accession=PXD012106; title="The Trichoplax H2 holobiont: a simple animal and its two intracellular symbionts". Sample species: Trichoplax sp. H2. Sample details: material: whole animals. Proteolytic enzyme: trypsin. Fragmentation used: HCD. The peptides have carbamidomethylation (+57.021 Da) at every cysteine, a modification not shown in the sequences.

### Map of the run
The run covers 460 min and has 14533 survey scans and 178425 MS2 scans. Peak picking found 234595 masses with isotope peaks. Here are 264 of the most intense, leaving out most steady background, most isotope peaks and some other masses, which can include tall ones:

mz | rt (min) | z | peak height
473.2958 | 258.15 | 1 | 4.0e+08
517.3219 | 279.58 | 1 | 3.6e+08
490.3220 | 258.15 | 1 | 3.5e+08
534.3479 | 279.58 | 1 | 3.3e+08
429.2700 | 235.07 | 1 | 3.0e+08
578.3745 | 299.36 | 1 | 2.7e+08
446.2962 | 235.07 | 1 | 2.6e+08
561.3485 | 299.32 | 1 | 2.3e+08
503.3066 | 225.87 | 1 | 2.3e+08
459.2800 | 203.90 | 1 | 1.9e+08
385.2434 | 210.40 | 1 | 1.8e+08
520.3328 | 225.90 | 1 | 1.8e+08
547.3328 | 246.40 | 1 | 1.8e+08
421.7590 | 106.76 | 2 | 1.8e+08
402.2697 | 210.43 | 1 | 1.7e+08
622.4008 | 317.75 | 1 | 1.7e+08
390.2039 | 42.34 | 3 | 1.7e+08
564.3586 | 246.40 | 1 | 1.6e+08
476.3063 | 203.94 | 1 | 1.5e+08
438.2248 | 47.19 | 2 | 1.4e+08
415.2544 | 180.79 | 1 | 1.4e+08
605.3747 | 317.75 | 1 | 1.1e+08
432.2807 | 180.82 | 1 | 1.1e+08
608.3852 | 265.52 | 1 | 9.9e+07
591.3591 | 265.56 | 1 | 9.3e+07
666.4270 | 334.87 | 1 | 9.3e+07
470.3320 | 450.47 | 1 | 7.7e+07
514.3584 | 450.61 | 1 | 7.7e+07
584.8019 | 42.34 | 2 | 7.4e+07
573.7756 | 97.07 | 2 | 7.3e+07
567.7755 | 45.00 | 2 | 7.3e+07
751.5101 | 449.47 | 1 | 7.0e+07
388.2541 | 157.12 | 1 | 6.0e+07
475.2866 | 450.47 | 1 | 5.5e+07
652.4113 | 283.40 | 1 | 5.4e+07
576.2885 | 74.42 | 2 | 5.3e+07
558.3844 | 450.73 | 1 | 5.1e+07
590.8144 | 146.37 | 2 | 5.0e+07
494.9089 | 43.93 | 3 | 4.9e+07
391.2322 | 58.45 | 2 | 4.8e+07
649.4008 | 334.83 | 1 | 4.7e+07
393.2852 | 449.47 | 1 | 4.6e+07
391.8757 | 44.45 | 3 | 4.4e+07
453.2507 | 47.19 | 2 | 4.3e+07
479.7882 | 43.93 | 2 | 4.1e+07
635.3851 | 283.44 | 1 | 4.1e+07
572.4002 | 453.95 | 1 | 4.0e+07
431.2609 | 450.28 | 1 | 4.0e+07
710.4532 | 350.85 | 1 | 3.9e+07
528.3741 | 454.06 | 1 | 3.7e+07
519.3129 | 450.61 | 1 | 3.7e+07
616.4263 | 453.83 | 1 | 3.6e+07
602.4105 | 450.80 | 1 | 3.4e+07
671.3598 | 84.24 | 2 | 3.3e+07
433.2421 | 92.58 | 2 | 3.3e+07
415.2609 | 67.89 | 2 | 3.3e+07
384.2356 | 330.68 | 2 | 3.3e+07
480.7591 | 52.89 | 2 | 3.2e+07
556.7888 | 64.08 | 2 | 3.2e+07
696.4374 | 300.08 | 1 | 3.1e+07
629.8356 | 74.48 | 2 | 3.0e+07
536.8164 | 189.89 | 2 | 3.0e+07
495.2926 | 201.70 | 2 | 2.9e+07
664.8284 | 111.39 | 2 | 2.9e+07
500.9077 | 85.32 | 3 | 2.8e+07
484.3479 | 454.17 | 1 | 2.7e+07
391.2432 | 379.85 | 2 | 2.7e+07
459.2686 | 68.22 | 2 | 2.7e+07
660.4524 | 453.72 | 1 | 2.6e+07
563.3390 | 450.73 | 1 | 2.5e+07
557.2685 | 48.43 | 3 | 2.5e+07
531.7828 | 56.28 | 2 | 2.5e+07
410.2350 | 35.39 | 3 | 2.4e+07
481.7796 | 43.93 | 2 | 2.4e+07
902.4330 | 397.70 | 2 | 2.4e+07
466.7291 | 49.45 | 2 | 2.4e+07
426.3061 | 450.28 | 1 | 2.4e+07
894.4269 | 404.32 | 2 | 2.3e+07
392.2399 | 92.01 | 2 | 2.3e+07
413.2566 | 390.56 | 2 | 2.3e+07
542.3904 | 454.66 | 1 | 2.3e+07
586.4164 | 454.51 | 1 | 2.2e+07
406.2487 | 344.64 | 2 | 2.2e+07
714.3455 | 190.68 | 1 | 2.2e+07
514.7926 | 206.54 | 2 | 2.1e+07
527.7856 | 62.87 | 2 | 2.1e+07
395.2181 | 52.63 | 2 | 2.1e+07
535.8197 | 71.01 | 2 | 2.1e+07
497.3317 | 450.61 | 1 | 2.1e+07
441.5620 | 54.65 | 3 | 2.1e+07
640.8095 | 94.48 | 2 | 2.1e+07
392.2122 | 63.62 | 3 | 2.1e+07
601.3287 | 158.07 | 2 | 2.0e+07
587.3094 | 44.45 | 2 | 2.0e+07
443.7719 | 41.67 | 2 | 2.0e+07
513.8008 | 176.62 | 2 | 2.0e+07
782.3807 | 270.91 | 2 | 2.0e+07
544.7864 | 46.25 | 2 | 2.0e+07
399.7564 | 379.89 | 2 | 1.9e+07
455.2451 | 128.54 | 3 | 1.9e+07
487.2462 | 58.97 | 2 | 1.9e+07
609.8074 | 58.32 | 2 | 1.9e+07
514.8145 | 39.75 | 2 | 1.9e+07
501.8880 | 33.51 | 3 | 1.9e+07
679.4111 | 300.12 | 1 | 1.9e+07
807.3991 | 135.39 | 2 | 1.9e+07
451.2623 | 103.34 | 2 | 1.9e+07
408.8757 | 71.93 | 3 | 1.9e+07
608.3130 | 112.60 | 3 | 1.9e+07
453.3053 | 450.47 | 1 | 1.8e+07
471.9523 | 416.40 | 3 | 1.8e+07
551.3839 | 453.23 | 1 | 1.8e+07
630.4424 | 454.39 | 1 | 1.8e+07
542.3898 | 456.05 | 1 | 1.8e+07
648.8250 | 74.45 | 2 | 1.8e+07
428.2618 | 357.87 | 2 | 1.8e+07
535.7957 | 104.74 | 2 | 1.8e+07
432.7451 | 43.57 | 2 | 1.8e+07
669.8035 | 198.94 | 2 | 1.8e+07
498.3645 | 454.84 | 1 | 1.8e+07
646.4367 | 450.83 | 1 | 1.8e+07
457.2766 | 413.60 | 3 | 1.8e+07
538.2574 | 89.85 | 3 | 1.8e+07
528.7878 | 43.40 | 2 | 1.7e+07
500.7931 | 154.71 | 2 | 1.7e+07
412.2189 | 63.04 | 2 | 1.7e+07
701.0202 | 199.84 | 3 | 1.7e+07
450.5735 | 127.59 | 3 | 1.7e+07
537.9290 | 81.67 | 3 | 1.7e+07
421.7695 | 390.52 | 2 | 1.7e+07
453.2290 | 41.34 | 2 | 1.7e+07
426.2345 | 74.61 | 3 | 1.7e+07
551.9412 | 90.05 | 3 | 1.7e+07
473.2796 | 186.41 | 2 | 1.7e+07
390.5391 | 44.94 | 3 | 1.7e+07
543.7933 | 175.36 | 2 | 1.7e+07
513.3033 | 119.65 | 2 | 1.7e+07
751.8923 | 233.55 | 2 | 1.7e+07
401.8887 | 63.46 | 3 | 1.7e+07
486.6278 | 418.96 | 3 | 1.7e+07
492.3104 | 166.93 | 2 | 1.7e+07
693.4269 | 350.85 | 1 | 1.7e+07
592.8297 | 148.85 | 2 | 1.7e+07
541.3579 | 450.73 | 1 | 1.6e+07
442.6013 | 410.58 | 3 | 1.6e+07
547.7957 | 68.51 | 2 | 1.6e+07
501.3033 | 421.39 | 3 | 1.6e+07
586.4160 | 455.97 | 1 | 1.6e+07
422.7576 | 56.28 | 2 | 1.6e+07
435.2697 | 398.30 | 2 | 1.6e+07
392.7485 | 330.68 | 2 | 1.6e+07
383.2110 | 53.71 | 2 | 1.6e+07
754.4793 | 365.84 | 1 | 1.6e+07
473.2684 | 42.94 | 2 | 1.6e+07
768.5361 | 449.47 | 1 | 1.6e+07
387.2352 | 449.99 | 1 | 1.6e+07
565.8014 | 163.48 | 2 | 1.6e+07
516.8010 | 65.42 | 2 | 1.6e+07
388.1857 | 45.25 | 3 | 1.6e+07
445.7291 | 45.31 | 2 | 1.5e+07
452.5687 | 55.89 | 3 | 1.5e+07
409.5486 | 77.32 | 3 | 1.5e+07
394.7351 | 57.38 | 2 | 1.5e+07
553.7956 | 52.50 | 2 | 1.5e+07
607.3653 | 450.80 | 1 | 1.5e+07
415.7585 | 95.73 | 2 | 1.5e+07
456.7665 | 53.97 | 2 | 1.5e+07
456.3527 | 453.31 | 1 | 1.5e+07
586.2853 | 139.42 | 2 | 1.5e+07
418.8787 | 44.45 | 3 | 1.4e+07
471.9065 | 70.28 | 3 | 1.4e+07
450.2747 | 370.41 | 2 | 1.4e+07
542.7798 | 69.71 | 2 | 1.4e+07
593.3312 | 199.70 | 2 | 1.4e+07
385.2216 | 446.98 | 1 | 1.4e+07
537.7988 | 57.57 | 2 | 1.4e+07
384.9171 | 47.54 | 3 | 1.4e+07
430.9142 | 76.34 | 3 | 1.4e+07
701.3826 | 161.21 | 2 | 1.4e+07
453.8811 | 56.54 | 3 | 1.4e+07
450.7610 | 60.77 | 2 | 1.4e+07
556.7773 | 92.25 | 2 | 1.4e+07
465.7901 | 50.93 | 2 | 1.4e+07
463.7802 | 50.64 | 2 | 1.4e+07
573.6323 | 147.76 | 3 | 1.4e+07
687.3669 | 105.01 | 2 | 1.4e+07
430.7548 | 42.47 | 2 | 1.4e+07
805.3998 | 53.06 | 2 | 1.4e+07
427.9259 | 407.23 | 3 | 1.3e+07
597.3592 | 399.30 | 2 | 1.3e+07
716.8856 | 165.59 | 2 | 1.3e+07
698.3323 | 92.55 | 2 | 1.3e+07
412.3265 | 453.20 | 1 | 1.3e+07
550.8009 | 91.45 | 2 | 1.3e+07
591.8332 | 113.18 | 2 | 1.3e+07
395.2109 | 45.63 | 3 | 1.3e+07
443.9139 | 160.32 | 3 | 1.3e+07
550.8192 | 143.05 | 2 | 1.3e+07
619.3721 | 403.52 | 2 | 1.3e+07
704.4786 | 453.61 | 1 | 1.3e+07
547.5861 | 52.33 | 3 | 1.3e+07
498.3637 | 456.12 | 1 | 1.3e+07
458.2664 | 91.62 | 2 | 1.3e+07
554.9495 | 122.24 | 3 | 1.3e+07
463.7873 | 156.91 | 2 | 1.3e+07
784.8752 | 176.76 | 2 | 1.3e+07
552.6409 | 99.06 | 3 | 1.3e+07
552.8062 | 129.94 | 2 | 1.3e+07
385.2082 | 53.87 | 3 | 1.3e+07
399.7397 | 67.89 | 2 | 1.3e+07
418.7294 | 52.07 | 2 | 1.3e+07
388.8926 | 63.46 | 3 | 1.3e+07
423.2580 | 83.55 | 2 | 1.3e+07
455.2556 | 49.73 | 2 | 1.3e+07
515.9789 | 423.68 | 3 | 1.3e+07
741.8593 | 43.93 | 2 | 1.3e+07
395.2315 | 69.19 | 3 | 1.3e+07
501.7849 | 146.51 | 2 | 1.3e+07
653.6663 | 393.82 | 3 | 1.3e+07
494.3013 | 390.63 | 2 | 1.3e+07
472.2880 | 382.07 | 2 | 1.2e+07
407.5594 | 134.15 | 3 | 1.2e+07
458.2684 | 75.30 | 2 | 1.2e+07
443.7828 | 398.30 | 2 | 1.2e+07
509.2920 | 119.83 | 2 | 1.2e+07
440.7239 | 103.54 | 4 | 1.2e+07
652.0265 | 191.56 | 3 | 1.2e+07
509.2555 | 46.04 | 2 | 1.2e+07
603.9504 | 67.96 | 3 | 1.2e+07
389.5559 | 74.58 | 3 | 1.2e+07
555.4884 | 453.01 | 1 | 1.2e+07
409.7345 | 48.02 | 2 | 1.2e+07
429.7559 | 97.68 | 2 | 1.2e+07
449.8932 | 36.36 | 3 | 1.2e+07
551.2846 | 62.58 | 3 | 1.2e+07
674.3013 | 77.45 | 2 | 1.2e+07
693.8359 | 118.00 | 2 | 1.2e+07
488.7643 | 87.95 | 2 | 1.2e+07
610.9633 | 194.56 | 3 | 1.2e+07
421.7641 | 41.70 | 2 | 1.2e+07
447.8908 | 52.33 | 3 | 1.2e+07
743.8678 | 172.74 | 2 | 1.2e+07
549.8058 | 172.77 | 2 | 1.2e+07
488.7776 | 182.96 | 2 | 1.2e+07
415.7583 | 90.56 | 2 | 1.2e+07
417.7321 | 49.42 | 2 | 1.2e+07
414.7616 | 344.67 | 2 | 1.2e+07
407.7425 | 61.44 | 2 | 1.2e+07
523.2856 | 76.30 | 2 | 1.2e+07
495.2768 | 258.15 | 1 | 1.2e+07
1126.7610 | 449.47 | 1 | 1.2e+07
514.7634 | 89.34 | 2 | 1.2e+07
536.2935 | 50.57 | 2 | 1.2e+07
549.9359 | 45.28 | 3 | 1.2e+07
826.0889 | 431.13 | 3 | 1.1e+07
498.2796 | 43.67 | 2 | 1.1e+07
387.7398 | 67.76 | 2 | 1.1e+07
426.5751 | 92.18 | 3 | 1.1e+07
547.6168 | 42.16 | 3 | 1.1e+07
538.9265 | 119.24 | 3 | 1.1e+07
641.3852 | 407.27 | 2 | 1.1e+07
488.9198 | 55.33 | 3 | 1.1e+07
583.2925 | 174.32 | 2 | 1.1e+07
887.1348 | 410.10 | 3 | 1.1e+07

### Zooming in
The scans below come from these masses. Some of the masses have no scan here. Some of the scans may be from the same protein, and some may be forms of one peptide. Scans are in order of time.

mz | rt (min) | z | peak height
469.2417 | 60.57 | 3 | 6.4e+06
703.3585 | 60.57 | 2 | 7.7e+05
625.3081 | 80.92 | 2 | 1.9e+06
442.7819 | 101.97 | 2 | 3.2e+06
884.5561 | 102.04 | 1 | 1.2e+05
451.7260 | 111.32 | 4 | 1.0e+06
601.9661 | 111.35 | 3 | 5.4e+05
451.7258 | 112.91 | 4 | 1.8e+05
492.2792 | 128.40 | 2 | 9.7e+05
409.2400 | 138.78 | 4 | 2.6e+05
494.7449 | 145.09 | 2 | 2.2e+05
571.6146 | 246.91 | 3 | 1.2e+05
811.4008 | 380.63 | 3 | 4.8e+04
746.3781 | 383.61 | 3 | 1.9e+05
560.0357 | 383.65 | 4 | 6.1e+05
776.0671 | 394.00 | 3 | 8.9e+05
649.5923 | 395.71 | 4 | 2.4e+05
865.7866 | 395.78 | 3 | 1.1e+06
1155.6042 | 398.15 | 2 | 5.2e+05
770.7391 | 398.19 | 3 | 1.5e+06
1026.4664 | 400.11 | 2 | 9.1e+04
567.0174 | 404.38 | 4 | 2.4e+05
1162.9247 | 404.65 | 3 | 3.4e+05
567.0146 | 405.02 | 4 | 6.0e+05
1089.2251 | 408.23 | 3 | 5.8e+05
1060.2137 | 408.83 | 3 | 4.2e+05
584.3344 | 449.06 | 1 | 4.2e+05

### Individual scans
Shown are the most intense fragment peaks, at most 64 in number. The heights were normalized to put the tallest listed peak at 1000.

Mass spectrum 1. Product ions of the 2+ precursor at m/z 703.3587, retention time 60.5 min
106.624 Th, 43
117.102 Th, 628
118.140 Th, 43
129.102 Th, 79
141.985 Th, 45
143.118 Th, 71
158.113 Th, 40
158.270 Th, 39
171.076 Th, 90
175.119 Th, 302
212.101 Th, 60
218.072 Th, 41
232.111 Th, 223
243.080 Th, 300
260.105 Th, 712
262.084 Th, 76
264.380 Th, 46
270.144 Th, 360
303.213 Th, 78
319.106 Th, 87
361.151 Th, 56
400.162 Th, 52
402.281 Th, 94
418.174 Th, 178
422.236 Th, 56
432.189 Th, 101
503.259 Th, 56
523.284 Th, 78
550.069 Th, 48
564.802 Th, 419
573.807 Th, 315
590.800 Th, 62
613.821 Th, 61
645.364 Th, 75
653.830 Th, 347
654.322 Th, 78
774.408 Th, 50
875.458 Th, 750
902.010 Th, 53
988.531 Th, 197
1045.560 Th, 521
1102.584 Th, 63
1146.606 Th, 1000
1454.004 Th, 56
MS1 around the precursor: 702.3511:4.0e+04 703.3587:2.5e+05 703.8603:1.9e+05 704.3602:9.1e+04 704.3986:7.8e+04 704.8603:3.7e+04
Ion assignments: 175.119 y1 | 303.213 y2 | 402.281 y3 | 645.364 y5 | 774.408 y6 | 875.458 y7 | 988.531 y8 | 1045.560 y9 | 523.284 y9²⁺ | 1146.606 y10 | 573.807 y10²⁺ | 260.105 b2 | 361.151 b3 | 418.174 b4 | 564.802 y10-H2O²⁺ | 400.162 b4-H2O | 232.111 a2 | 262.084 CT internal | 319.106 CTG internal | 432.189 CTGI internal
Suggested sequence: VCTGITENEVKR
Assignment confidence: 99%
Could also be: none

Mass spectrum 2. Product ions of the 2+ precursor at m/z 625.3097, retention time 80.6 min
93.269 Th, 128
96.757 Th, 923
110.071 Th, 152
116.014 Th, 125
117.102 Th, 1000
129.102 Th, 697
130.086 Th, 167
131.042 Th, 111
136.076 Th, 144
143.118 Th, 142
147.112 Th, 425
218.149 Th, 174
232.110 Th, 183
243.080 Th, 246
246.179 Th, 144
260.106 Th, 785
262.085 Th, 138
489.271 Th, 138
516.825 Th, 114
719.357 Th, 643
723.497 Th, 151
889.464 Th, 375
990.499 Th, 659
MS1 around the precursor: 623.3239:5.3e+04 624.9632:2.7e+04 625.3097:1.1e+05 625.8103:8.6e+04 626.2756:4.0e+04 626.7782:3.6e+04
Against scan 1, this peptide measures about 156.10 Da lighter. Recurring here: scan 1's b2. Shifted by that mass: scan 1's y2 to 147.112 (y1 here), y3 to 246.179 (y2 here), y5 to 489.271 (y4 here), y7 to 719.357 (y6 here), y9 to 889.464 (y8 here).
Ion assignments: 147.112 y1 | 246.179 y2 | 489.271 y4 | 719.357 y6 | 889.464 y8 | 990.499 y9 | 260.106 b2 | 129.102 y1-H2O | 130.086 y1-NH3 | 232.110 a2 | 262.085 CT internal
Suggested sequence: VCTGITENEVK
Assignment confidence: 99%
Could also be: none

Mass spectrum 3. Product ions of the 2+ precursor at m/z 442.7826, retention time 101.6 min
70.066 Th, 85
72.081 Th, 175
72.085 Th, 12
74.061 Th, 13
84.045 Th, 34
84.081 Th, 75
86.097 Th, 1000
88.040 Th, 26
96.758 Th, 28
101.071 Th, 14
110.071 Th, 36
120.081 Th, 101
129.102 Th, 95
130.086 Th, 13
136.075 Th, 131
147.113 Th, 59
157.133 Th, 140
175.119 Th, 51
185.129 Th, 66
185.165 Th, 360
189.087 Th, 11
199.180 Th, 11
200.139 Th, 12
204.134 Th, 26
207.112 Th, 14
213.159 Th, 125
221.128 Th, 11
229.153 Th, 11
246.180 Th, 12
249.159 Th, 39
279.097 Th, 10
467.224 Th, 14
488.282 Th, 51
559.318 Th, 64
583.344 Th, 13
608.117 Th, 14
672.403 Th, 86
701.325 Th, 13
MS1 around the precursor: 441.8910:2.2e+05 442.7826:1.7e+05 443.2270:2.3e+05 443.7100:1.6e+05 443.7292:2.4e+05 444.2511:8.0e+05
Ion assignments: 147.113 y1 | 246.180 y2 | 488.282 y6 | 559.318 y7 | 672.403 y8 | 213.159 b2 | 129.102 y1-H2O | 130.086 y1-NH3 | 229.153 y2-NH3 | 185.165 a2 | 157.133 LA-CO internal | 185.129 LA internal | 72.081 immonium V | 84.081 immonium K-NH3 | 86.097 immonium L/I
Suggested sequence: IVLAGAGGVK
Assignment confidence: 99%
Could also be: none

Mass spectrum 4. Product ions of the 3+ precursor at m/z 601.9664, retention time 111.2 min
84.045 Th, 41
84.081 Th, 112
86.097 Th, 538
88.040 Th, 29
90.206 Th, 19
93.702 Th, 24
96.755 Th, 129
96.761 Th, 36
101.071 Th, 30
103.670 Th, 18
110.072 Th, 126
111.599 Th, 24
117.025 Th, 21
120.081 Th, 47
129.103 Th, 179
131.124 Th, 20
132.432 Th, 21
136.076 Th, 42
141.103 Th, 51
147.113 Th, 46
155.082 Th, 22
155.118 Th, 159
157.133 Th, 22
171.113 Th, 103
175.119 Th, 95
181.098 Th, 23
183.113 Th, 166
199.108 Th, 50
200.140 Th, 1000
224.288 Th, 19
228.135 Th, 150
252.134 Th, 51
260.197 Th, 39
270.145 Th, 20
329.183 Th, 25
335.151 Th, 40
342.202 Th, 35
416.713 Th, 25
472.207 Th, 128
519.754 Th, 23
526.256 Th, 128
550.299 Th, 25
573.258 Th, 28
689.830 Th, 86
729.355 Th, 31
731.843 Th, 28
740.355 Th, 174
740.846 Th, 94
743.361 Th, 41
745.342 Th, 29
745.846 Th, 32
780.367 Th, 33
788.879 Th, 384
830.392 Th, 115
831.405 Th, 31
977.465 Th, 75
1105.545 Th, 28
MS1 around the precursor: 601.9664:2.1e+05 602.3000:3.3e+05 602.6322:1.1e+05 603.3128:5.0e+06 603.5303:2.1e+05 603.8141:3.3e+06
Ion assignments: 175.119 y1 | 335.151 y2 | 472.207 y3 | 573.258 y4 | 743.361 y6 | 830.392 y7 | 977.465 y8 | 1105.545 y9 | 689.830 y12²⁺ | 740.355 y13²⁺ | 788.879 y14²⁺ | 526.256 y14³⁺ | 228.135 b2 | 731.843 y13-NH3²⁺ | 780.367 y14-NH3²⁺ | 200.140 a2 | 171.113 GL internal | 181.098 PT-H2O internal | 199.108 PT internal | 252.134 PTA-H2O internal | 270.145 PTA internal | 84.081 immonium K-NH3 | 86.097 immonium L/I | 88.040 immonium D | 110.072 immonium H | 120.081 immonium F
Suggested sequence: NIPTASDKFSGLTHCR
Assignment confidence: 99%
Could also be: none

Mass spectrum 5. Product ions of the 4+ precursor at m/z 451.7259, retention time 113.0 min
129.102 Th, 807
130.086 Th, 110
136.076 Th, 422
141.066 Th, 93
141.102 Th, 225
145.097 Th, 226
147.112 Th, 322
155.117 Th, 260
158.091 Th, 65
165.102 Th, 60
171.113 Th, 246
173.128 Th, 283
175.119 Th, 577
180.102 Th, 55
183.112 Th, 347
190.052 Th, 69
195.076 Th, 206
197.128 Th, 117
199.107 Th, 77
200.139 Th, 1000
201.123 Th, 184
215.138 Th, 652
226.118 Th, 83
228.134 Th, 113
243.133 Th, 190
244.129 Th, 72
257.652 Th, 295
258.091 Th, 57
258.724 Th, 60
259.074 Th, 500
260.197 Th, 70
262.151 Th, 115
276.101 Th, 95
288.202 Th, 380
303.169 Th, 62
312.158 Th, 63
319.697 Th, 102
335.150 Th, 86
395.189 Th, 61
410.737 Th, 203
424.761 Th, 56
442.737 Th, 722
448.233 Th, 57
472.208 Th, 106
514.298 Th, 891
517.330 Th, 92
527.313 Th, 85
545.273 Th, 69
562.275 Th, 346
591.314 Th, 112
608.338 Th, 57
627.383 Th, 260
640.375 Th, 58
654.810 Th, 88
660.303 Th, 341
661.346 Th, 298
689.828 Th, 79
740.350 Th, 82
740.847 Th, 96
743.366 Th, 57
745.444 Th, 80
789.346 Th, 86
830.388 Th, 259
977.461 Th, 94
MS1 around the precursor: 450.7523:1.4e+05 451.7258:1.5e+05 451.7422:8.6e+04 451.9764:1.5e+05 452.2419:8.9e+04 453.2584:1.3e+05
Same neutral mass as scan 4, in a different charge state, but 2 min later. Shared peaks include that scan's y1, y2, y3, y6, y7, y8, y12²⁺ and y13²⁺.
Ion assignments: 175.119 y1 | 335.150 y2 | 472.208 y3 | 743.366 y6 | 830.388 y7 | 977.461 y8 | 689.828 y12²⁺ | 740.350 y13²⁺ | 228.134 b2 | 158.091 y1-NH3 | 200.139 a2 | 740.847 y13²⁺ isotope
Suggested sequence: NIPTASDKFSGLTHCR
Assignment confidence: 99%
Could also be: none

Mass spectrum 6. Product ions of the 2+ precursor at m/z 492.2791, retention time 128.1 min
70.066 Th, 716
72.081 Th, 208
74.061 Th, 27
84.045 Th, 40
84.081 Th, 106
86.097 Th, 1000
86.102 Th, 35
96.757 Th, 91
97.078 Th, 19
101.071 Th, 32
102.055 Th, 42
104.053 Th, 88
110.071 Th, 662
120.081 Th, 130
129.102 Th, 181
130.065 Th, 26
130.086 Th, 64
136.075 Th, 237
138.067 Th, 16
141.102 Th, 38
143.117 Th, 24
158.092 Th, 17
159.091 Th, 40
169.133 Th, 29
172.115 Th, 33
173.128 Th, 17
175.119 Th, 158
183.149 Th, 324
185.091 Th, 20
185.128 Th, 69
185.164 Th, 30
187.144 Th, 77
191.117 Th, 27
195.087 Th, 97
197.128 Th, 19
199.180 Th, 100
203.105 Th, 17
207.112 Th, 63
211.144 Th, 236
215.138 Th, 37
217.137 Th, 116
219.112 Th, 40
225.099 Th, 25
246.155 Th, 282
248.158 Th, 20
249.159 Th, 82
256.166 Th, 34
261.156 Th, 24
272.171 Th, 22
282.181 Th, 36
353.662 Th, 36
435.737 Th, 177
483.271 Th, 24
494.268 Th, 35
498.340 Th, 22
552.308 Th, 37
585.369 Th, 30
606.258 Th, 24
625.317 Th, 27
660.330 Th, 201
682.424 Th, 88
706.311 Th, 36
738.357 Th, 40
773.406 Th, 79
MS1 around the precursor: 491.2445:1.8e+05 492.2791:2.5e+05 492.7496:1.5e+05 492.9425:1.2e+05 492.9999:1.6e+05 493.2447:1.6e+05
Ion assignments: 175.119 y1 | 246.155 y2 | 660.330 y6 | 773.406 y7 | 435.737 y8²⁺ | 211.144 b2 | 158.092 y1-NH3 | 183.149 a2 | 483.271 precursor-H2O²⁺ | 185.128 LA internal | 282.181 PLA internal | 625.317 PLAEVD internal | 70.066 immonium P | 72.081 immonium V | 84.045 immonium E-H2O | 86.097 immonium L/I | 102.055 immonium E
Suggested sequence: IPLAEVDAR
Assignment confidence: 98%
Could also be: none

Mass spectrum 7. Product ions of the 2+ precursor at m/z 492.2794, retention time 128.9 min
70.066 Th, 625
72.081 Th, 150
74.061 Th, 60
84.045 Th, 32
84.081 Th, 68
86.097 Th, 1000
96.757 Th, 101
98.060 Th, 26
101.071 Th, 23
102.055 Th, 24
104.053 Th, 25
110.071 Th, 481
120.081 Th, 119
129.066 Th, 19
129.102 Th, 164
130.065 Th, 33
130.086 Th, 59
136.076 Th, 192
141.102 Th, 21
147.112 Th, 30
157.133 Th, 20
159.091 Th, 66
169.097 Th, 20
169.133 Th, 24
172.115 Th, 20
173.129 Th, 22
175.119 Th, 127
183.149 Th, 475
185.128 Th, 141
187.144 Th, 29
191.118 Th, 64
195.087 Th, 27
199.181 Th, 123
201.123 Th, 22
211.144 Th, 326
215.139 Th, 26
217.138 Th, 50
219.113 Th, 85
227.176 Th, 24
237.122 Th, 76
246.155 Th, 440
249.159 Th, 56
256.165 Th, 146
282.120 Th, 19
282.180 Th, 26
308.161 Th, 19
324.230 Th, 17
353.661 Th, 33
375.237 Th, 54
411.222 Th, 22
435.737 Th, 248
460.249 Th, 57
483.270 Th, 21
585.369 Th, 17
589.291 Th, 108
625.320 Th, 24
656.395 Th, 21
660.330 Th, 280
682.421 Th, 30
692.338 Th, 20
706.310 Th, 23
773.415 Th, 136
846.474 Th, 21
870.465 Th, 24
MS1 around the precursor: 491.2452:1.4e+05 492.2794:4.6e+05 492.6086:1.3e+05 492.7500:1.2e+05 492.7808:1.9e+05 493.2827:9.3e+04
Same precursor as scan 6. Recurring here: that scan's b2, y1, y2, y6, y7 and y8²⁺.
Ion assignments: 175.119 y1 | 246.155 y2 | 460.249 y4 | 589.291 y5 | 660.330 y6 | 773.415 y7 | 870.465 y8 | 435.737 y8²⁺ | 211.144 b2 | 324.230 b3 | 183.149 a2 | 483.270 precursor-H2O²⁺ | 157.133 LA-CO internal | 185.128 LA internal | 282.180 PLA internal | 411.222 PLAE internal | 625.320 PLAEVD internal | 70.066 immonium P | 72.081 immonium V | 84.045 immonium E-H2O | 86.097 immonium L/I | 102.055 immonium E
Suggested sequence: IPLAEVDAR
Assignment confidence: 99%
Could also be: none

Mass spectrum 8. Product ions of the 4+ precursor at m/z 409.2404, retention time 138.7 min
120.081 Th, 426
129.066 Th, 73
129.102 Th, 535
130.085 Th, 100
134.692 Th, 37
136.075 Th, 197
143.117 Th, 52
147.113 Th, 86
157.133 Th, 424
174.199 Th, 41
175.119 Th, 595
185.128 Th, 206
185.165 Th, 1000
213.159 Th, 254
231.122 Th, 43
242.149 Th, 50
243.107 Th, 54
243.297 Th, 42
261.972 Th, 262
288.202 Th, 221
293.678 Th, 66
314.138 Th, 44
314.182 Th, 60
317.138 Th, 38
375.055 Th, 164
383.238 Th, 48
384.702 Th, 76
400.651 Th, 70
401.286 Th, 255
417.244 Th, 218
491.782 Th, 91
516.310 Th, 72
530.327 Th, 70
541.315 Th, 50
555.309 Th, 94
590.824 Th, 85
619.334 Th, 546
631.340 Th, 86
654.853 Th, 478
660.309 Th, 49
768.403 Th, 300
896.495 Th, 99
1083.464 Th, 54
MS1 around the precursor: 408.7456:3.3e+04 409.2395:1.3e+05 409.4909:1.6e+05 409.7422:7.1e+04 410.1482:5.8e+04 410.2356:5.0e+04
Ion assignments: 175.119 y1 | 288.202 y2 | 401.286 y3 | 516.310 y4 | 631.340 y5 | 768.403 y6 | 384.702 y6²⁺ | 896.495 y7 | 555.309 y10²⁺ | 590.824 y11²⁺ | 619.334 y12²⁺ | 654.853 y13²⁺ | 213.159 b2 | 185.165 a2 | 129.066 AG internal | 157.133 LA-CO internal | 185.128 LA internal | 242.149 LAG internal | 243.107 GAGG internal
Suggested sequence: IVLAGAGGVKHDDLLR
Assignment confidence: 99%
Could also be: none

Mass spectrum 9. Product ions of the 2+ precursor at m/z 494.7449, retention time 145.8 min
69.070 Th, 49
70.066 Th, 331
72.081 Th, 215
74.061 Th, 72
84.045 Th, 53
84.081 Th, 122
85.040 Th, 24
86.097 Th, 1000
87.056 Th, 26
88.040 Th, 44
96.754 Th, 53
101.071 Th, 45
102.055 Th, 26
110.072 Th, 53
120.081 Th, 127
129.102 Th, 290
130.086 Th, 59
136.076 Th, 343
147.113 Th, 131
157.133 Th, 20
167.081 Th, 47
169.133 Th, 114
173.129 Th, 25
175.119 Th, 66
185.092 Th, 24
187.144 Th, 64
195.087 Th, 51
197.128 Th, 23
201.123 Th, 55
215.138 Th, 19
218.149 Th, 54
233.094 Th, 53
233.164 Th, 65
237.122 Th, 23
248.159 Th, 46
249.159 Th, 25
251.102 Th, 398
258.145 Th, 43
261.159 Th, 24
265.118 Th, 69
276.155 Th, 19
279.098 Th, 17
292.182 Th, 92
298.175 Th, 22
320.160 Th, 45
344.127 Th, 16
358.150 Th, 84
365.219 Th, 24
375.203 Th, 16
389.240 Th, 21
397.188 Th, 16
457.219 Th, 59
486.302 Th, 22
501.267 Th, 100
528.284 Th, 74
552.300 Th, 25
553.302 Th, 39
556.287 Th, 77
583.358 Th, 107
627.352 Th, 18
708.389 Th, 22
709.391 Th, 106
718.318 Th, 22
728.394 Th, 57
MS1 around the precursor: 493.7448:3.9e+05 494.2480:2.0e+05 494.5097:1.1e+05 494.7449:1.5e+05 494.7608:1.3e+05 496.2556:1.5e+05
Ion assignments: 147.113 y1 | 218.149 y2 | 365.219 y3 | 528.284 y4 | 627.352 y5 | 728.394 y6 | 129.102 y1-H2O | 130.086 y1-NH3 | 201.123 y2-NH3 | 344.127 b3-H2O | 102.055 a1 | 233.094 a2 | 72.081 immonium V | 74.061 immonium T | 84.045 immonium E-H2O | 84.081 immonium K-NH3 | 120.081 immonium F | 136.076 immonium Y
Suggested sequence: EMTVYFAK
Assignment confidence: 99%
Could also be: none

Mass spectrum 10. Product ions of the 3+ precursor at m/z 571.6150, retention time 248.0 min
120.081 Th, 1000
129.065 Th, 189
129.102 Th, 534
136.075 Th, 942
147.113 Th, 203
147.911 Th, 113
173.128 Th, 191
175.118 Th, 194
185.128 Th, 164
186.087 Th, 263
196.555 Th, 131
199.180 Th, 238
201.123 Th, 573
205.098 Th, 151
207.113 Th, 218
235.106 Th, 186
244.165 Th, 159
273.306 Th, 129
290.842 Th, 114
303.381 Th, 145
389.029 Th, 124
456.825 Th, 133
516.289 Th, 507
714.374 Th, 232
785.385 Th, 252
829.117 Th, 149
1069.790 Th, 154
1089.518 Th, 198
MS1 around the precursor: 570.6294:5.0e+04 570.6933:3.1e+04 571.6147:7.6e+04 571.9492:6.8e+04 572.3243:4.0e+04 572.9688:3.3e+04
Ion assignments: no assignments
Suggested sequence: no peptide assigned

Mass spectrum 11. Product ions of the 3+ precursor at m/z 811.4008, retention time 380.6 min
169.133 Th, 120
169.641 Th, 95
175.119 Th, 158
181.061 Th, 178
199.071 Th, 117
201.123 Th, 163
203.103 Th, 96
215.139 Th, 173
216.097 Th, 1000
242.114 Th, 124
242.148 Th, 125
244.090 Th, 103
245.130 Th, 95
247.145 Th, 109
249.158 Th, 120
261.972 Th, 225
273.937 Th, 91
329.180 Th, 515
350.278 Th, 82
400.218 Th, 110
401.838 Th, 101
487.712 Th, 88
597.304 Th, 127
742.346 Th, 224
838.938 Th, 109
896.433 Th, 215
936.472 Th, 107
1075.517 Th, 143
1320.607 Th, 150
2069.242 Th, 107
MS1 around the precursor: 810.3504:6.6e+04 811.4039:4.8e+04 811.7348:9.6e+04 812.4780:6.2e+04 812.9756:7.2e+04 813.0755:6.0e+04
Ion assignments: 175.119 y1 | 597.304 y5 | 1075.517 y10 | 1320.607 y12 | 216.097 b2 | 329.180 b3 | 400.218 b4 | 199.071 b2-NH3 | 242.148 QL internal
Suggested sequence: SQLALEVEIENMGGHLNAYTSR
Assignment confidence: 90%
Could also be: none

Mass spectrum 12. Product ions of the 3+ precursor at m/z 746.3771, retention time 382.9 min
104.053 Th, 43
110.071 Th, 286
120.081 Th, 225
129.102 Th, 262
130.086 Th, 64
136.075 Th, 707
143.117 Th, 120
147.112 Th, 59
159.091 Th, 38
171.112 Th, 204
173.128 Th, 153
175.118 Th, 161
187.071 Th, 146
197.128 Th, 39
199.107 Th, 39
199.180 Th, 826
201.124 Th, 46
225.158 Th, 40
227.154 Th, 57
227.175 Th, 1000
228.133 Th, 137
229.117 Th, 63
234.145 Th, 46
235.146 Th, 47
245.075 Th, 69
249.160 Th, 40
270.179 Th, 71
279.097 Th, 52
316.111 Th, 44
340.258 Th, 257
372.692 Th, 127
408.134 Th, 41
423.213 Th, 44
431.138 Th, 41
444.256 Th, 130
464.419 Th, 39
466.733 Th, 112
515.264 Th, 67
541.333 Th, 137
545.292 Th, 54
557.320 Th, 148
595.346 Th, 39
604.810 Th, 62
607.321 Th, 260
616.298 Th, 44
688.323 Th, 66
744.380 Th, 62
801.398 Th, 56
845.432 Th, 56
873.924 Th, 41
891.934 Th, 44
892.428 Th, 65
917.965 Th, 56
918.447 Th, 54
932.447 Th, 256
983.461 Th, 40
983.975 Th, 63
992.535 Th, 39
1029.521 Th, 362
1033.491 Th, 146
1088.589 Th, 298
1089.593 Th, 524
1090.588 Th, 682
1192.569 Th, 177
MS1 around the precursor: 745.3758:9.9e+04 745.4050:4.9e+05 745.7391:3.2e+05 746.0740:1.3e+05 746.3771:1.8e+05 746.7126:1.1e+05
Ion assignments: 175.118 y1 | 444.256 y4 | 607.321 y5 | 744.380 y6 | 372.692 y6²⁺ | 845.432 y7 | 423.213 y7²⁺ | 932.447 y8 | 466.733 y8²⁺ | 604.810 y10²⁺ | 201.124 b2 | 688.323 b6 | 801.398 b7 | 1029.521 b9 | 515.264 b9²⁺ | 1192.569 b10 | 173.128 a2 | 110.071 immonium H | 136.075 immonium Y
Suggested sequence: SITRDDLLDYISTHYTAPR
Assignment confidence: 99%
Could also be: none

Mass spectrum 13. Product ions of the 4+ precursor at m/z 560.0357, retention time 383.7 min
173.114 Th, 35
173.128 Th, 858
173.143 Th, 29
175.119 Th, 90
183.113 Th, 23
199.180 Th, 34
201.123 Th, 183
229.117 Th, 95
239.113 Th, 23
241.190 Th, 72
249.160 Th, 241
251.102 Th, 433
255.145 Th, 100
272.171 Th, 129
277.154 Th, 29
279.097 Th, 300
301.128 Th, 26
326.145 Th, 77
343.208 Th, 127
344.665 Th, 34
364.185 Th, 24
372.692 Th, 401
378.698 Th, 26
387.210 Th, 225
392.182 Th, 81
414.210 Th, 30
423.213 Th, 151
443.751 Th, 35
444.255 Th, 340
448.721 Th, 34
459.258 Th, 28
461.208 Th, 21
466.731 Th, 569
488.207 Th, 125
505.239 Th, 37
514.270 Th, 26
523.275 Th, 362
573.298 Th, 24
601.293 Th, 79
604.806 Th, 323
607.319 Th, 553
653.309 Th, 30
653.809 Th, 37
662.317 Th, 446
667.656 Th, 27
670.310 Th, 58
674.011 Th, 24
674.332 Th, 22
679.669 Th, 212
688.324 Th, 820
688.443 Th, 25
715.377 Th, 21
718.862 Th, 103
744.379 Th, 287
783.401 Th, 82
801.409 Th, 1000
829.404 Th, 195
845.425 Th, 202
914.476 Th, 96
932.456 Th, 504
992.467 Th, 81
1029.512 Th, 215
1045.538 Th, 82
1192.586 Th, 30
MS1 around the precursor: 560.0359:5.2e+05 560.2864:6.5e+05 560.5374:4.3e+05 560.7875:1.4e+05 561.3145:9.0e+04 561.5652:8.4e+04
The same neutral mass as scan 12, at another charge. Shared peaks include that scan's y5, y6, y6²⁺, y7, y7²⁺, y8, y8²⁺ and y10²⁺.
Ion assignments: 175.119 y1 | 272.171 y2 | 343.208 y3 | 444.255 y4 | 607.319 y5 | 744.379 y6 | 372.692 y6²⁺ | 845.425 y7 | 423.213 y7²⁺ | 932.456 y8 | 466.731 y8²⁺ | 1045.538 y9 | 523.275 y9²⁺ | 604.806 y10²⁺ | 662.317 y11²⁺ | 718.862 y12²⁺ | 679.669 y17³⁺ | 201.123 b2 | 573.298 b5 | 688.324 b6 | 344.665 b6²⁺ | 801.409 b7 | 1029.512 b9 | 1192.586 b10 | 255.145 y2-NH3 | 414.210 y7-H2O²⁺ | 514.270 y9-H2O²⁺ | 653.309 y11-H2O²⁺ | 653.809 y11-NH3²⁺ | 183.113 b2-H2O | 670.310 b6-H2O | 783.401 b7-H2O | 173.128 a2 | 229.117 DL internal | 239.113 TH internal | 249.160 YI-CO internal | 251.102 DY-CO internal | 277.154 YI internal | 279.097 DY internal | 301.128 HY internal | 326.145 STH internal | 364.185 YIS internal | 392.182 LDY internal | 488.207 TRDD internal
Suggested sequence: SITRDDLLDYISTHYTAPR
Assignment confidence: 99%
Could also be: none

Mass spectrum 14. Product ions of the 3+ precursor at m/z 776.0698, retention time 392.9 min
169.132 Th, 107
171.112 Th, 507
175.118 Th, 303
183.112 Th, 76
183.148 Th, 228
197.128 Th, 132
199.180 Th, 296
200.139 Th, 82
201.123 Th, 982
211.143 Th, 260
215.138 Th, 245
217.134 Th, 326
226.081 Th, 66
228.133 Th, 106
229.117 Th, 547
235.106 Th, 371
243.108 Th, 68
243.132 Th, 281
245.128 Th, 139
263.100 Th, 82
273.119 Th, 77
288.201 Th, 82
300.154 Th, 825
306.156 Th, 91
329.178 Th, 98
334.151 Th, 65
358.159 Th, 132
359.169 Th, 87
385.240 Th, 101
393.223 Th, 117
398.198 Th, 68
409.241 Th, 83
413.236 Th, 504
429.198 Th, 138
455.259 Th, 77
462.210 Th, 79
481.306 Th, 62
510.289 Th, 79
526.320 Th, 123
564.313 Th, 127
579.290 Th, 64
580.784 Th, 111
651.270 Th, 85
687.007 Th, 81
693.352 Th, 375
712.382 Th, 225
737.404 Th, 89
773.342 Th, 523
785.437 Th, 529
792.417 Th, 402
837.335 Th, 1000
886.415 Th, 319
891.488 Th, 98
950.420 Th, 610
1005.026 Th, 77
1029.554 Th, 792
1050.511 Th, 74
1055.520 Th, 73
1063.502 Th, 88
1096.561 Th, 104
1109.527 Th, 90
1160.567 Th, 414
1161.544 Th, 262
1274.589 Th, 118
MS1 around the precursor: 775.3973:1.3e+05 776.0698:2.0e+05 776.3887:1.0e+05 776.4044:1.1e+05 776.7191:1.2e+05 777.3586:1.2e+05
Ion assignments: 175.118 y1 | 651.270 y5 | 837.335 y7 | 950.420 y8 | 1063.502 y9 | 580.784 y10²⁺ | 1274.589 y11 | 171.112 b2 | 300.154 b3 | 413.236 b4 | 526.320 b5 | 712.382 b7 | 773.342 y7-CH4SO | 886.415 y8-CH4SO | 1096.561 y10-CH4SO | 385.240 a4 | 455.259 IVQN internal | 510.289 PLLGE internal
Suggested sequence: AVEILADIVQNPLLGEAEM(+15.99)ER
Assignment confidence: 99%
Could also be: none

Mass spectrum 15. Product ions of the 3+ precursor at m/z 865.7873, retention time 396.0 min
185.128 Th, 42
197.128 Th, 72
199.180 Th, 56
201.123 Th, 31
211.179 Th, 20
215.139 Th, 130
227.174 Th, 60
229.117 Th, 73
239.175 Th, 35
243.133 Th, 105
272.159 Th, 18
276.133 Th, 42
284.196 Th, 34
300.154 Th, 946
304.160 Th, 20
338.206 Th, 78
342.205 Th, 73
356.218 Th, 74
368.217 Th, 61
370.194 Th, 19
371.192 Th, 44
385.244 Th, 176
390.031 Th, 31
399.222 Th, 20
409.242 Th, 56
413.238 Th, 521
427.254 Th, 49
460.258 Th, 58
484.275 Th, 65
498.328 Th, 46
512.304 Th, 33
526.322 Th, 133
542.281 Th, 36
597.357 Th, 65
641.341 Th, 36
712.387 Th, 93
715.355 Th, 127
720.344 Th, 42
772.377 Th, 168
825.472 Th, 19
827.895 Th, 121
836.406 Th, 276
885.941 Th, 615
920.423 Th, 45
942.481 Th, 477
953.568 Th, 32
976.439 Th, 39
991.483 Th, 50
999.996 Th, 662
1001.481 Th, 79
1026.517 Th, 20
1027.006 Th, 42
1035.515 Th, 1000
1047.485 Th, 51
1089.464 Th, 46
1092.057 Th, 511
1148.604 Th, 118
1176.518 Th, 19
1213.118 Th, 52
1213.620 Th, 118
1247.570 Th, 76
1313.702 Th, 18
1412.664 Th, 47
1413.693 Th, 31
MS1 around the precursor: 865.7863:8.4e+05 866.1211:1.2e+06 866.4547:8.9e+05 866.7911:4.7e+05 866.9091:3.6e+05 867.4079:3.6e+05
Against scan 14, this peptide measures about 269.15 Da heavier. Recurring here: scan 14's b3, b4, b5 and b7. Moved by the same mass, divided by the ion's charge: that scan's y5 to 920.423 (y7 here), y10²⁺ to 715.355 (y12²⁺ here).
Ion assignments: 304.160 y2 | 460.258 y3 | 720.344 y5 | 920.423 y7 | 715.355 y12²⁺ | 772.377 y13²⁺ | 836.406 y14²⁺ | 885.941 y15²⁺ | 942.481 y16²⁺ | 999.996 y17²⁺ | 1035.515 y18²⁺ | 1092.057 y19²⁺ | 1148.604 y20²⁺ | 1213.118 y21²⁺ | 300.154 b3 | 413.238 b4 | 526.322 b5 | 597.357 b6 | 712.387 b7 | 825.472 b8 | 1089.464 y9-NH3 | 827.895 y14-NH3²⁺ | 991.483 y17-NH3²⁺ | 1026.517 y18-H2O²⁺ | 1027.006 y18-NH3²⁺ | 272.159 a3 | 385.244 a4 | 498.328 a5 | 185.128 LA internal | 199.180 IL-CO internal | 201.123 VE-CO internal | 215.139 EI-CO internal | 227.174 IL internal | 229.117 VE internal | 243.133 EI internal | 284.196 LLG internal | 338.206 EIL-H2O internal | 356.218 EIL internal | 371.192 LGEA internal | 399.222 ADIV internal | 427.254 EILA internal | 1213.620 y21²⁺ isotope
Suggested sequence: AVEILADIVQNPLLGEAEMERER
Assignment confidence: 99%
Could also be: none

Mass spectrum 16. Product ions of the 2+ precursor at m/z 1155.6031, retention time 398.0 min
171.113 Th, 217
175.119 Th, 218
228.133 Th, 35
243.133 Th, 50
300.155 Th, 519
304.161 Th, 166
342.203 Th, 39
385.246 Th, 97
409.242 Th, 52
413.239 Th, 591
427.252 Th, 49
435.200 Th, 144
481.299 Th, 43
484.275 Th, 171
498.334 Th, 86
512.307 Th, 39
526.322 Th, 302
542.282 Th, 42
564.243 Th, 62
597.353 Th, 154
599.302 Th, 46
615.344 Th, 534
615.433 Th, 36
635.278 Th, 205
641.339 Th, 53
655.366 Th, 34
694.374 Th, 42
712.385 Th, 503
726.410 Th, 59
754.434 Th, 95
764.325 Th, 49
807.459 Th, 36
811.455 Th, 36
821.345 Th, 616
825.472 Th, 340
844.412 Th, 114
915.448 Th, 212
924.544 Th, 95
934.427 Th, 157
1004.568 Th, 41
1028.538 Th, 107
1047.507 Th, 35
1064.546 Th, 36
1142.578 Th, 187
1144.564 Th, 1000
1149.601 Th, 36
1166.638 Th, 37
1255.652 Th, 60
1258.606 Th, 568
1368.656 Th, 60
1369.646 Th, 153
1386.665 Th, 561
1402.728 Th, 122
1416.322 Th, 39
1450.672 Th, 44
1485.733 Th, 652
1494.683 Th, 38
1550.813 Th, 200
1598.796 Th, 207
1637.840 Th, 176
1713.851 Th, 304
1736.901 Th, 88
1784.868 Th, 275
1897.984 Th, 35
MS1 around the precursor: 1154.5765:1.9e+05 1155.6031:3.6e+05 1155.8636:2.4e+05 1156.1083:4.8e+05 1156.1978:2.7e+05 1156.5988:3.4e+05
Compared with scan 14, the neutral mass is about 16.00 Da lighter. The peaks in common include scan 14's b2, b3, b4, b5, b7 and y1. Moved by the same mass: scan 14's y5 to 635.278, y7 to 821.345, y8 to 934.427, y9 to 1047.507, y11 to 1258.606.
Ion assignments: 175.119 y1 | 304.161 y2 | 435.200 y3 | 564.243 y4 | 635.278 y5 | 764.325 y6 | 821.345 y7 | 934.427 y8 | 1047.507 y9 | 1144.564 y10 | 1258.606 y11 | 1386.665 y12 | 1485.733 y13 | 1713.851 y15 | 1784.868 y16 | 171.113 b2 | 300.155 b3 | 413.239 b4 | 526.322 b5 | 597.353 b6 | 712.385 b7 | 825.472 b8 | 924.544 b9 | 1166.638 b11 | 1368.656 y12-H2O | 1369.646 y12-NH3 | 694.374 b7-H2O | 807.459 b8-H2O | 1149.601 b11-NH3 | 385.246 a4 | 228.133 VQ internal | 243.133 EI internal | 342.203 VEI internal | 427.252 EILA internal
Suggested sequence: AVEILADIVQNPLLGEAEMER
Assignment confidence: 99%
Could also be: none

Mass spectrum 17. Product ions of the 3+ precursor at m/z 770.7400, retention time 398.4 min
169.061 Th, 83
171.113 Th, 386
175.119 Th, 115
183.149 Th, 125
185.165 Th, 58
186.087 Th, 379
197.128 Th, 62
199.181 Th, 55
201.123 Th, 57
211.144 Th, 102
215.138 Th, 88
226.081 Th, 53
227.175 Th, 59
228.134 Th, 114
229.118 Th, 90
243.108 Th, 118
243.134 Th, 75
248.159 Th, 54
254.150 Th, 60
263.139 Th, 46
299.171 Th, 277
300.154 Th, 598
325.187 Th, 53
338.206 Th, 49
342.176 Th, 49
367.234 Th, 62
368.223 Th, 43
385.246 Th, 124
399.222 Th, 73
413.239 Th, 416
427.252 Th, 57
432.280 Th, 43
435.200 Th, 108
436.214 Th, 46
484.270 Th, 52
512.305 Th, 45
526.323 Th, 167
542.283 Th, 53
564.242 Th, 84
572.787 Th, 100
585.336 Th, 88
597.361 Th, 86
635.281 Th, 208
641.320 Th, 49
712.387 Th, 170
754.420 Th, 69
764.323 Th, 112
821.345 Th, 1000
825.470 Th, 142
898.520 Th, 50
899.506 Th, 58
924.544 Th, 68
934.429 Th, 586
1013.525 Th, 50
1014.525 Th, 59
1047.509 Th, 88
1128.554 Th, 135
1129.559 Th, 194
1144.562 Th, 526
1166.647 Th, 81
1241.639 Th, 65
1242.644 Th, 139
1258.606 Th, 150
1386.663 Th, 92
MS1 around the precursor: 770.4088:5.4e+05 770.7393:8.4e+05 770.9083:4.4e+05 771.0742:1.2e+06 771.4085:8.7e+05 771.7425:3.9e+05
The same neutral mass as scan 16, at another charge and at about the same time. Recurring here: that scan's y5, y6, y7, y8, y9, y10, y11 and y12.
Ion assignments: 175.119 y1 | 435.200 y3 | 564.242 y4 | 635.281 y5 | 764.323 y6 | 821.345 y7 | 934.429 y8 | 1047.509 y9 | 1144.562 y10 | 572.787 y10²⁺ | 1258.606 y11 | 1386.663 y12 | 171.113 b2 | 300.154 b3 | 413.239 b4 | 526.323 b5 | 597.361 b6 | 712.387 b7 | 825.470 b8 | 924.544 b9 | 1166.647 b11 | 385.246 a4 | 183.149 PL-CO internal | 199.181 IL-CO internal | 201.123 VE-CO internal | 211.144 PL internal | 215.138 EI-CO internal | 227.175 IL internal | 228.134 VQ internal | 229.118 VE internal | 243.108 QN internal | 243.134 EI internal | 325.187 NPL internal | 342.176 VQN internal | 399.222 ADIV internal | 427.252 EILA internal
Suggested sequence: AVEILADIVQNPLLGEAEMER
Assignment confidence: 99%
Could also be: none

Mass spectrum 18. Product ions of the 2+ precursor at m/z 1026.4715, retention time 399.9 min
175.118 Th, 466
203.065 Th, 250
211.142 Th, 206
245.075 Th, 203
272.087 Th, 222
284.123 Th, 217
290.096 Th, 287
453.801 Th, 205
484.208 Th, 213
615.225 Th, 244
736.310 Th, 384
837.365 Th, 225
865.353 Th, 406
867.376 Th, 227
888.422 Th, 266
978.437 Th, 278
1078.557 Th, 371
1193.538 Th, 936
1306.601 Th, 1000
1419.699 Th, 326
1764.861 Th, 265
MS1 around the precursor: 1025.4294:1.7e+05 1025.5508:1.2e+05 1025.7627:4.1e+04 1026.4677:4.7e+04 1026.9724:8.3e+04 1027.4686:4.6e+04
Ion assignments: 175.118 y1 | 736.310 y5 | 865.353 y6 | 978.437 y7 | 1193.538 y9 | 1306.601 y10 | 1419.699 y11 | 203.065 b2 | 290.096 b3 | 272.087 b3-H2O | 615.225 b6-H2O | 245.075 DE internal
Suggested sequence: SDSVDEIINTLETWCNR
Assignment confidence: 99%
Could also be: none

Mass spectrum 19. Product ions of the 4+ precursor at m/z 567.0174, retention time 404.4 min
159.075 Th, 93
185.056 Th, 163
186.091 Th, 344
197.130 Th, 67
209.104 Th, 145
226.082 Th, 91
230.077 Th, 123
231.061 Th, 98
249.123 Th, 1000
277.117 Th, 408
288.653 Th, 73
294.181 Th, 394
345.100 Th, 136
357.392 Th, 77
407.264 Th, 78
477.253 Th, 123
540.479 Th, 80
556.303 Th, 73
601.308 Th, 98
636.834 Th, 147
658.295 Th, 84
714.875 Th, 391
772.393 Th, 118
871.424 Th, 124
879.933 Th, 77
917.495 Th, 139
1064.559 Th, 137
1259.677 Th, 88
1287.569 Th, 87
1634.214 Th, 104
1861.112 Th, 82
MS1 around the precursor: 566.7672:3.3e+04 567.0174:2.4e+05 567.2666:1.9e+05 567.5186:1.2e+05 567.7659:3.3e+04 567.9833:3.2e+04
Ion assignments: 294.181 y2 | 407.264 y3 | 917.495 y7 | 1064.559 y8 | 601.308 y9²⁺ | 636.834 y10²⁺ | 714.875 y12²⁺ | 879.933 y15²⁺ | 277.117 b2 | 871.424 y15-NH3²⁺ | 249.123 a2 | 209.104 AH internal | 230.077 ND internal | 231.061 DD internal
Suggested sequence: FENDDTNGVAHFLEHMIFK as its M+1 isotope
Assignment confidence: 95%
Could also be: none

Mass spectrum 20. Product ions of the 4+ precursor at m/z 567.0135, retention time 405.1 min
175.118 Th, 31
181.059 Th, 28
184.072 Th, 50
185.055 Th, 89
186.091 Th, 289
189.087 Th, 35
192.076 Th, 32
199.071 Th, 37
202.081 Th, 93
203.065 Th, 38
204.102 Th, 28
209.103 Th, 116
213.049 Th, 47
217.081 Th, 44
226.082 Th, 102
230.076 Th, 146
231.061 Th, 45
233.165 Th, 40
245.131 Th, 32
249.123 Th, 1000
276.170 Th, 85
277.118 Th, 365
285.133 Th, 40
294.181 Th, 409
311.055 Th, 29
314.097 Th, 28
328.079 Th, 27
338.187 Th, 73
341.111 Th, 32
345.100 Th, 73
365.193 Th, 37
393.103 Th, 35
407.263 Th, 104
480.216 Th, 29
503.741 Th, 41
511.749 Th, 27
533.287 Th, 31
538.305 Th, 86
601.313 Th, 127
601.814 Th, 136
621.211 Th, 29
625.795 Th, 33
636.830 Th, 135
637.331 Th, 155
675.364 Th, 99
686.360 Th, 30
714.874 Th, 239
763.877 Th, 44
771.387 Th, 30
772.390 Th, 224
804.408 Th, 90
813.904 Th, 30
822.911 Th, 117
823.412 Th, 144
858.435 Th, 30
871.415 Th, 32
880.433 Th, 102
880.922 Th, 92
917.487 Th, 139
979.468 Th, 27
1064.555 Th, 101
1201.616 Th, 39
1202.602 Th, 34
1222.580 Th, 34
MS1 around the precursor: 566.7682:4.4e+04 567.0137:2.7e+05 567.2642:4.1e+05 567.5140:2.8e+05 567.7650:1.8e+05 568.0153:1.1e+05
Ion assignments: 294.181 y2 | 407.263 y3 | 538.305 y4 | 675.364 y5 | 338.187 y5²⁺ | 804.408 y6 | 917.487 y7 | 1064.555 y8 | 1201.616 y9 | 601.313 y9²⁺ | 636.830 y10²⁺ | 686.360 y11²⁺ | 714.874 y12²⁺ | 772.390 y13²⁺ | 822.911 y14²⁺ | 880.433 y15²⁺ | 277.118 b2 | 621.211 b5 | 276.170 y2-H2O | 763.877 y13-NH3²⁺ | 813.904 y14-H2O²⁺ | 871.415 y15-H2O²⁺ | 249.123 a2 | 189.087 DT-CO internal | 199.071 DT-H2O internal | 202.081 ND-CO internal | 203.065 DD-CO internal | 209.103 AH internal | 217.081 DT internal | 230.076 ND internal | 231.061 DD internal | 245.131 MI internal | 285.133 HF internal | 345.100 NDD internal | 365.193 GVAH internal | 601.814 y9²⁺ isotope | 637.331 y10²⁺ isotope | 823.412 y14²⁺ isotope
Suggested sequence: FENDDTN(+0.98)GVAHFLEHMIFK
Assignment confidence: 99%
Could also be: none

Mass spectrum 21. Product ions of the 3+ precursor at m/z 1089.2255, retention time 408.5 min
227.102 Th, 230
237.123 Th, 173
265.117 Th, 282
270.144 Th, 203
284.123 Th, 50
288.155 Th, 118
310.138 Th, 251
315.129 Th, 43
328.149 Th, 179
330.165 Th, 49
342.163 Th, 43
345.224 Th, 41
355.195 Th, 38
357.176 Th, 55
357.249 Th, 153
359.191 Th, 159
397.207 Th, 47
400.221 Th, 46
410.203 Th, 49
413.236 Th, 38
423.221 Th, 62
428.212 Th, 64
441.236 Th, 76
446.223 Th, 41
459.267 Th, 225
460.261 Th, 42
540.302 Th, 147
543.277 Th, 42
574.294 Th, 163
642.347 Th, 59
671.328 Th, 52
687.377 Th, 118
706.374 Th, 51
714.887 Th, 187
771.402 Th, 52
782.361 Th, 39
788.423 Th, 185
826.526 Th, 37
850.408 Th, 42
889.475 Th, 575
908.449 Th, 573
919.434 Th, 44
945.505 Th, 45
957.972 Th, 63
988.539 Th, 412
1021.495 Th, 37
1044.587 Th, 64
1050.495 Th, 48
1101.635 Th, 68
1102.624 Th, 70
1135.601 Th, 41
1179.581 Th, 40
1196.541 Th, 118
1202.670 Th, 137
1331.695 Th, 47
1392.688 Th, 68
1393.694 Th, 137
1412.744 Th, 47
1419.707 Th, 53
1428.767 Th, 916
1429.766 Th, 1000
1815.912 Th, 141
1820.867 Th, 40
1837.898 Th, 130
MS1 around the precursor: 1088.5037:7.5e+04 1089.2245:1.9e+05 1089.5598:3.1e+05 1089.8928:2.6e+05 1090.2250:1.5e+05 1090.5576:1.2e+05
Ion assignments: 345.224 y3 | 459.267 y4 | 574.294 y5 | 687.377 y6 | 788.423 y7 | 889.475 y8 | 988.539 y9 | 1101.635 y10 | 1202.670 y11 | 1428.767 y13 | 714.887 y13²⁺ | 288.155 b3 | 359.191 b4 | 446.223 b5 | 543.277 b6 | 642.347 b7 | 1837.898 b17 | 706.374 y13-NH3²⁺ | 270.144 b3-H2O | 428.212 b5-H2O | 771.402 b8-H2O | 1021.495 b10-H2O | 1820.867 b17-NH3 | 227.102 PE internal | 310.138 PET-H2O internal | 328.149 PET internal | 330.165 SLE internal | 355.195 ASPV internal | 357.176 LEN internal | 441.236 PETL internal | 540.302 PETLV internal | 1429.766 y13 isotope
Suggested sequence: SSIASPVFSYQQSLENVPETLVTTIDNGLR
Assignment confidence: 99%
Could also be: none

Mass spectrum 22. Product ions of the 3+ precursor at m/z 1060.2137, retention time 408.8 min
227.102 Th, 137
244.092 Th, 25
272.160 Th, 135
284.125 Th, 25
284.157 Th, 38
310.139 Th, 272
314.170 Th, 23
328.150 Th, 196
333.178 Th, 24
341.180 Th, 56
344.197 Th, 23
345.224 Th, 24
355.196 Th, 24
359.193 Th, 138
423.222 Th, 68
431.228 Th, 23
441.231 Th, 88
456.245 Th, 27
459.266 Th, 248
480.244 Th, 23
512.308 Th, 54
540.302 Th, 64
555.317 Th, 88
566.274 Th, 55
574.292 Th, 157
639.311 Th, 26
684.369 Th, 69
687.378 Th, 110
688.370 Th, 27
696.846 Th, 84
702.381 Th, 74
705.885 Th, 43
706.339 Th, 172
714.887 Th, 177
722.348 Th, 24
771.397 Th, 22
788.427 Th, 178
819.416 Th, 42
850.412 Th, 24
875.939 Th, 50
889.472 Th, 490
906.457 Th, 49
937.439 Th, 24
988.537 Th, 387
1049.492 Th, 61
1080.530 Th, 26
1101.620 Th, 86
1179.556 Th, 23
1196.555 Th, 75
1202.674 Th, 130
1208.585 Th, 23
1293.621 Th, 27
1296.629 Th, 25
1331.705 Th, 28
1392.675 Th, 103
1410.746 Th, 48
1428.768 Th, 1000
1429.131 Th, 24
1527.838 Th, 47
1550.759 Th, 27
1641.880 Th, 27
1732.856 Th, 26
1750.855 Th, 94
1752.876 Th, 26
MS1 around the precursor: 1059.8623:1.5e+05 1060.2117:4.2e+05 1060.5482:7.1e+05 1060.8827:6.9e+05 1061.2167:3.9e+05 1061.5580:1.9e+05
Relative to scan 21, this peptide measures about 87.04 Da lighter. Shared peaks include scan 21's y6, y7, y8, y9, y10, y11, y13 and y13²⁺. Moved by the same mass: that scan's b4 to 272.160 (b3 here), b5 to 359.193 (b4 here), b6 to 456.245 (b5 here), b7 to 555.317 (b6 here), b17 to 1750.855 (b16 here).
Ion assignments: 345.224 y3 | 459.266 y4 | 574.292 y5 | 687.378 y6 | 344.197 y6²⁺ | 788.427 y7 | 889.472 y8 | 988.537 y9 | 1101.620 y10 | 1202.674 y11 | 1331.705 y12 | 1428.768 y13 | 714.887 y13²⁺ | 1527.838 y14 | 1641.880 y15 | 272.160 b3 | 359.193 b4 | 456.245 b5 | 555.317 b6 | 702.381 b7 | 1080.530 b10 | 1208.585 b11 | 1750.855 b16 | 705.885 y13-H2O²⁺ | 341.180 b4-H2O | 684.369 b7-H2O | 771.397 b8-H2O | 1732.856 b16-H2O | 227.102 PE internal | 244.092 EN internal | 310.139 PET-H2O internal | 328.150 PET internal | 355.196 ASPV internal | 431.228 SPVF internal | 441.231 PETL internal | 540.302 PETLV internal | 722.348 PVFSYQ internal
Suggested sequence: SIASPVFSYQQSLENVPETLVTTIDNGLR
Assignment confidence: 99%
Could also be: none

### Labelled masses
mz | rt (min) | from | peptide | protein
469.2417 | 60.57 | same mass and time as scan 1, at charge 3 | VCTGITENEVKR | Mitochondrial-processing peptidase subunit beta (B3RIC4)
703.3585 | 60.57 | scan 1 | VCTGITENEVKR | Mitochondrial-processing peptidase subunit beta (B3RIC4)
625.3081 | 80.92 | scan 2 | VCTGITENEVK | Mitochondrial-processing peptidase subunit beta (B3RIC4)
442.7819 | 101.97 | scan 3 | IVLAGAGGVK | Mitochondrial-processing peptidase subunit beta (B3RIC4)
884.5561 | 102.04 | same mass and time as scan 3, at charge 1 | IVLAGAGGVK | Mitochondrial-processing peptidase subunit beta (B3RIC4)
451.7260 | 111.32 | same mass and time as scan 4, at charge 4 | NIPTASDKFSGLTHCR | Mitochondrial-processing peptidase subunit beta (B3RIC4)
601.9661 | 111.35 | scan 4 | NIPTASDKFSGLTHCR | Mitochondrial-processing peptidase subunit beta (B3RIC4)
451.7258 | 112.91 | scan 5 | NIPTASDKFSGLTHCR | Mitochondrial-processing peptidase subunit beta (B3RIC4)
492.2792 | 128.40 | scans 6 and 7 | IPLAEVDAR | Mitochondrial-processing peptidase subunit beta (B3RIC4)
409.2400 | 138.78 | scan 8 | IVLAGAGGVKHDDLLR | Mitochondrial-processing peptidase subunit beta (B3RIC4)
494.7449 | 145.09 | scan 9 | EMTVYFAK | Mitochondrial-processing peptidase subunit beta (B3RIC4)
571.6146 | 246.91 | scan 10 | no label | -
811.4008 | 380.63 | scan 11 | SQLALEVEIENMGGHLNAYTSR | Mitochondrial-processing peptidase subunit beta (B3RIC4)
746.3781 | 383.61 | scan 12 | SITRDDLLDYISTHYTAPR | Mitochondrial-processing peptidase subunit beta (B3RIC4)
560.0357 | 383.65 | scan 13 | SITRDDLLDYISTHYTAPR | Mitochondrial-processing peptidase subunit beta (B3RIC4)
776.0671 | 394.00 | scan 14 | AVEILADIVQNPLLGEAEM(+15.99)ER | Mitochondrial-processing peptidase subunit beta (B3RIC4)
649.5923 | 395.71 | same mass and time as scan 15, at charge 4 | AVEILADIVQNPLLGEAEMERER | Mitochondrial-processing peptidase subunit beta (B3RIC4)
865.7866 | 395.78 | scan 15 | AVEILADIVQNPLLGEAEMERER | Mitochondrial-processing peptidase subunit beta (B3RIC4)
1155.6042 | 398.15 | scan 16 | AVEILADIVQNPLLGEAEMER | Mitochondrial-processing peptidase subunit beta (B3RIC4)
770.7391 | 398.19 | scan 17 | AVEILADIVQNPLLGEAEMER | Mitochondrial-processing peptidase subunit beta (B3RIC4)
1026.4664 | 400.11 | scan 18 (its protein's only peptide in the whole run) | SDSVDEIINTLETWCNR | PCI domain-containing protein (B3RZR9) (rests on one peptide)
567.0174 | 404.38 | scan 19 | FENDDTNGVAHFLEHMIFK as its M+1 isotope | Mitochondrial-processing peptidase subunit beta (B3RIC4)
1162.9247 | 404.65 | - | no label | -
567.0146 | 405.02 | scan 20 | FENDDTN(+0.98)GVAHFLEHMIFK | Mitochondrial-processing peptidase subunit beta (B3RIC4)
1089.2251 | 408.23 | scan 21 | SSIASPVFSYQQSLENVPETLVTTIDNGLR | Mitochondrial-processing peptidase subunit beta (B3RIC4)
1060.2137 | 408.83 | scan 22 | SIASPVFSYQQSLENVPETLVTTIDNGLR | Mitochondrial-processing peptidase subunit beta (B3RIC4)
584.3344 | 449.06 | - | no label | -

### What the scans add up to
- Scans 1, 2, 3, 4, 5, 6, 7, 8, 9, 11, 12, 13, 14, 15, 16, 17, 19, 20, 21 and 22: 14 peptides of Mitochondrial-processing peptidase subunit beta (TRIADDRAFT_63547, B3RIC4, Trichoplax adhaerens). These scans cover residues 24-53, 76-94, 100-129, 138-160, 205-239, 247-262, 372-383 and 417-425 of its 473 residues.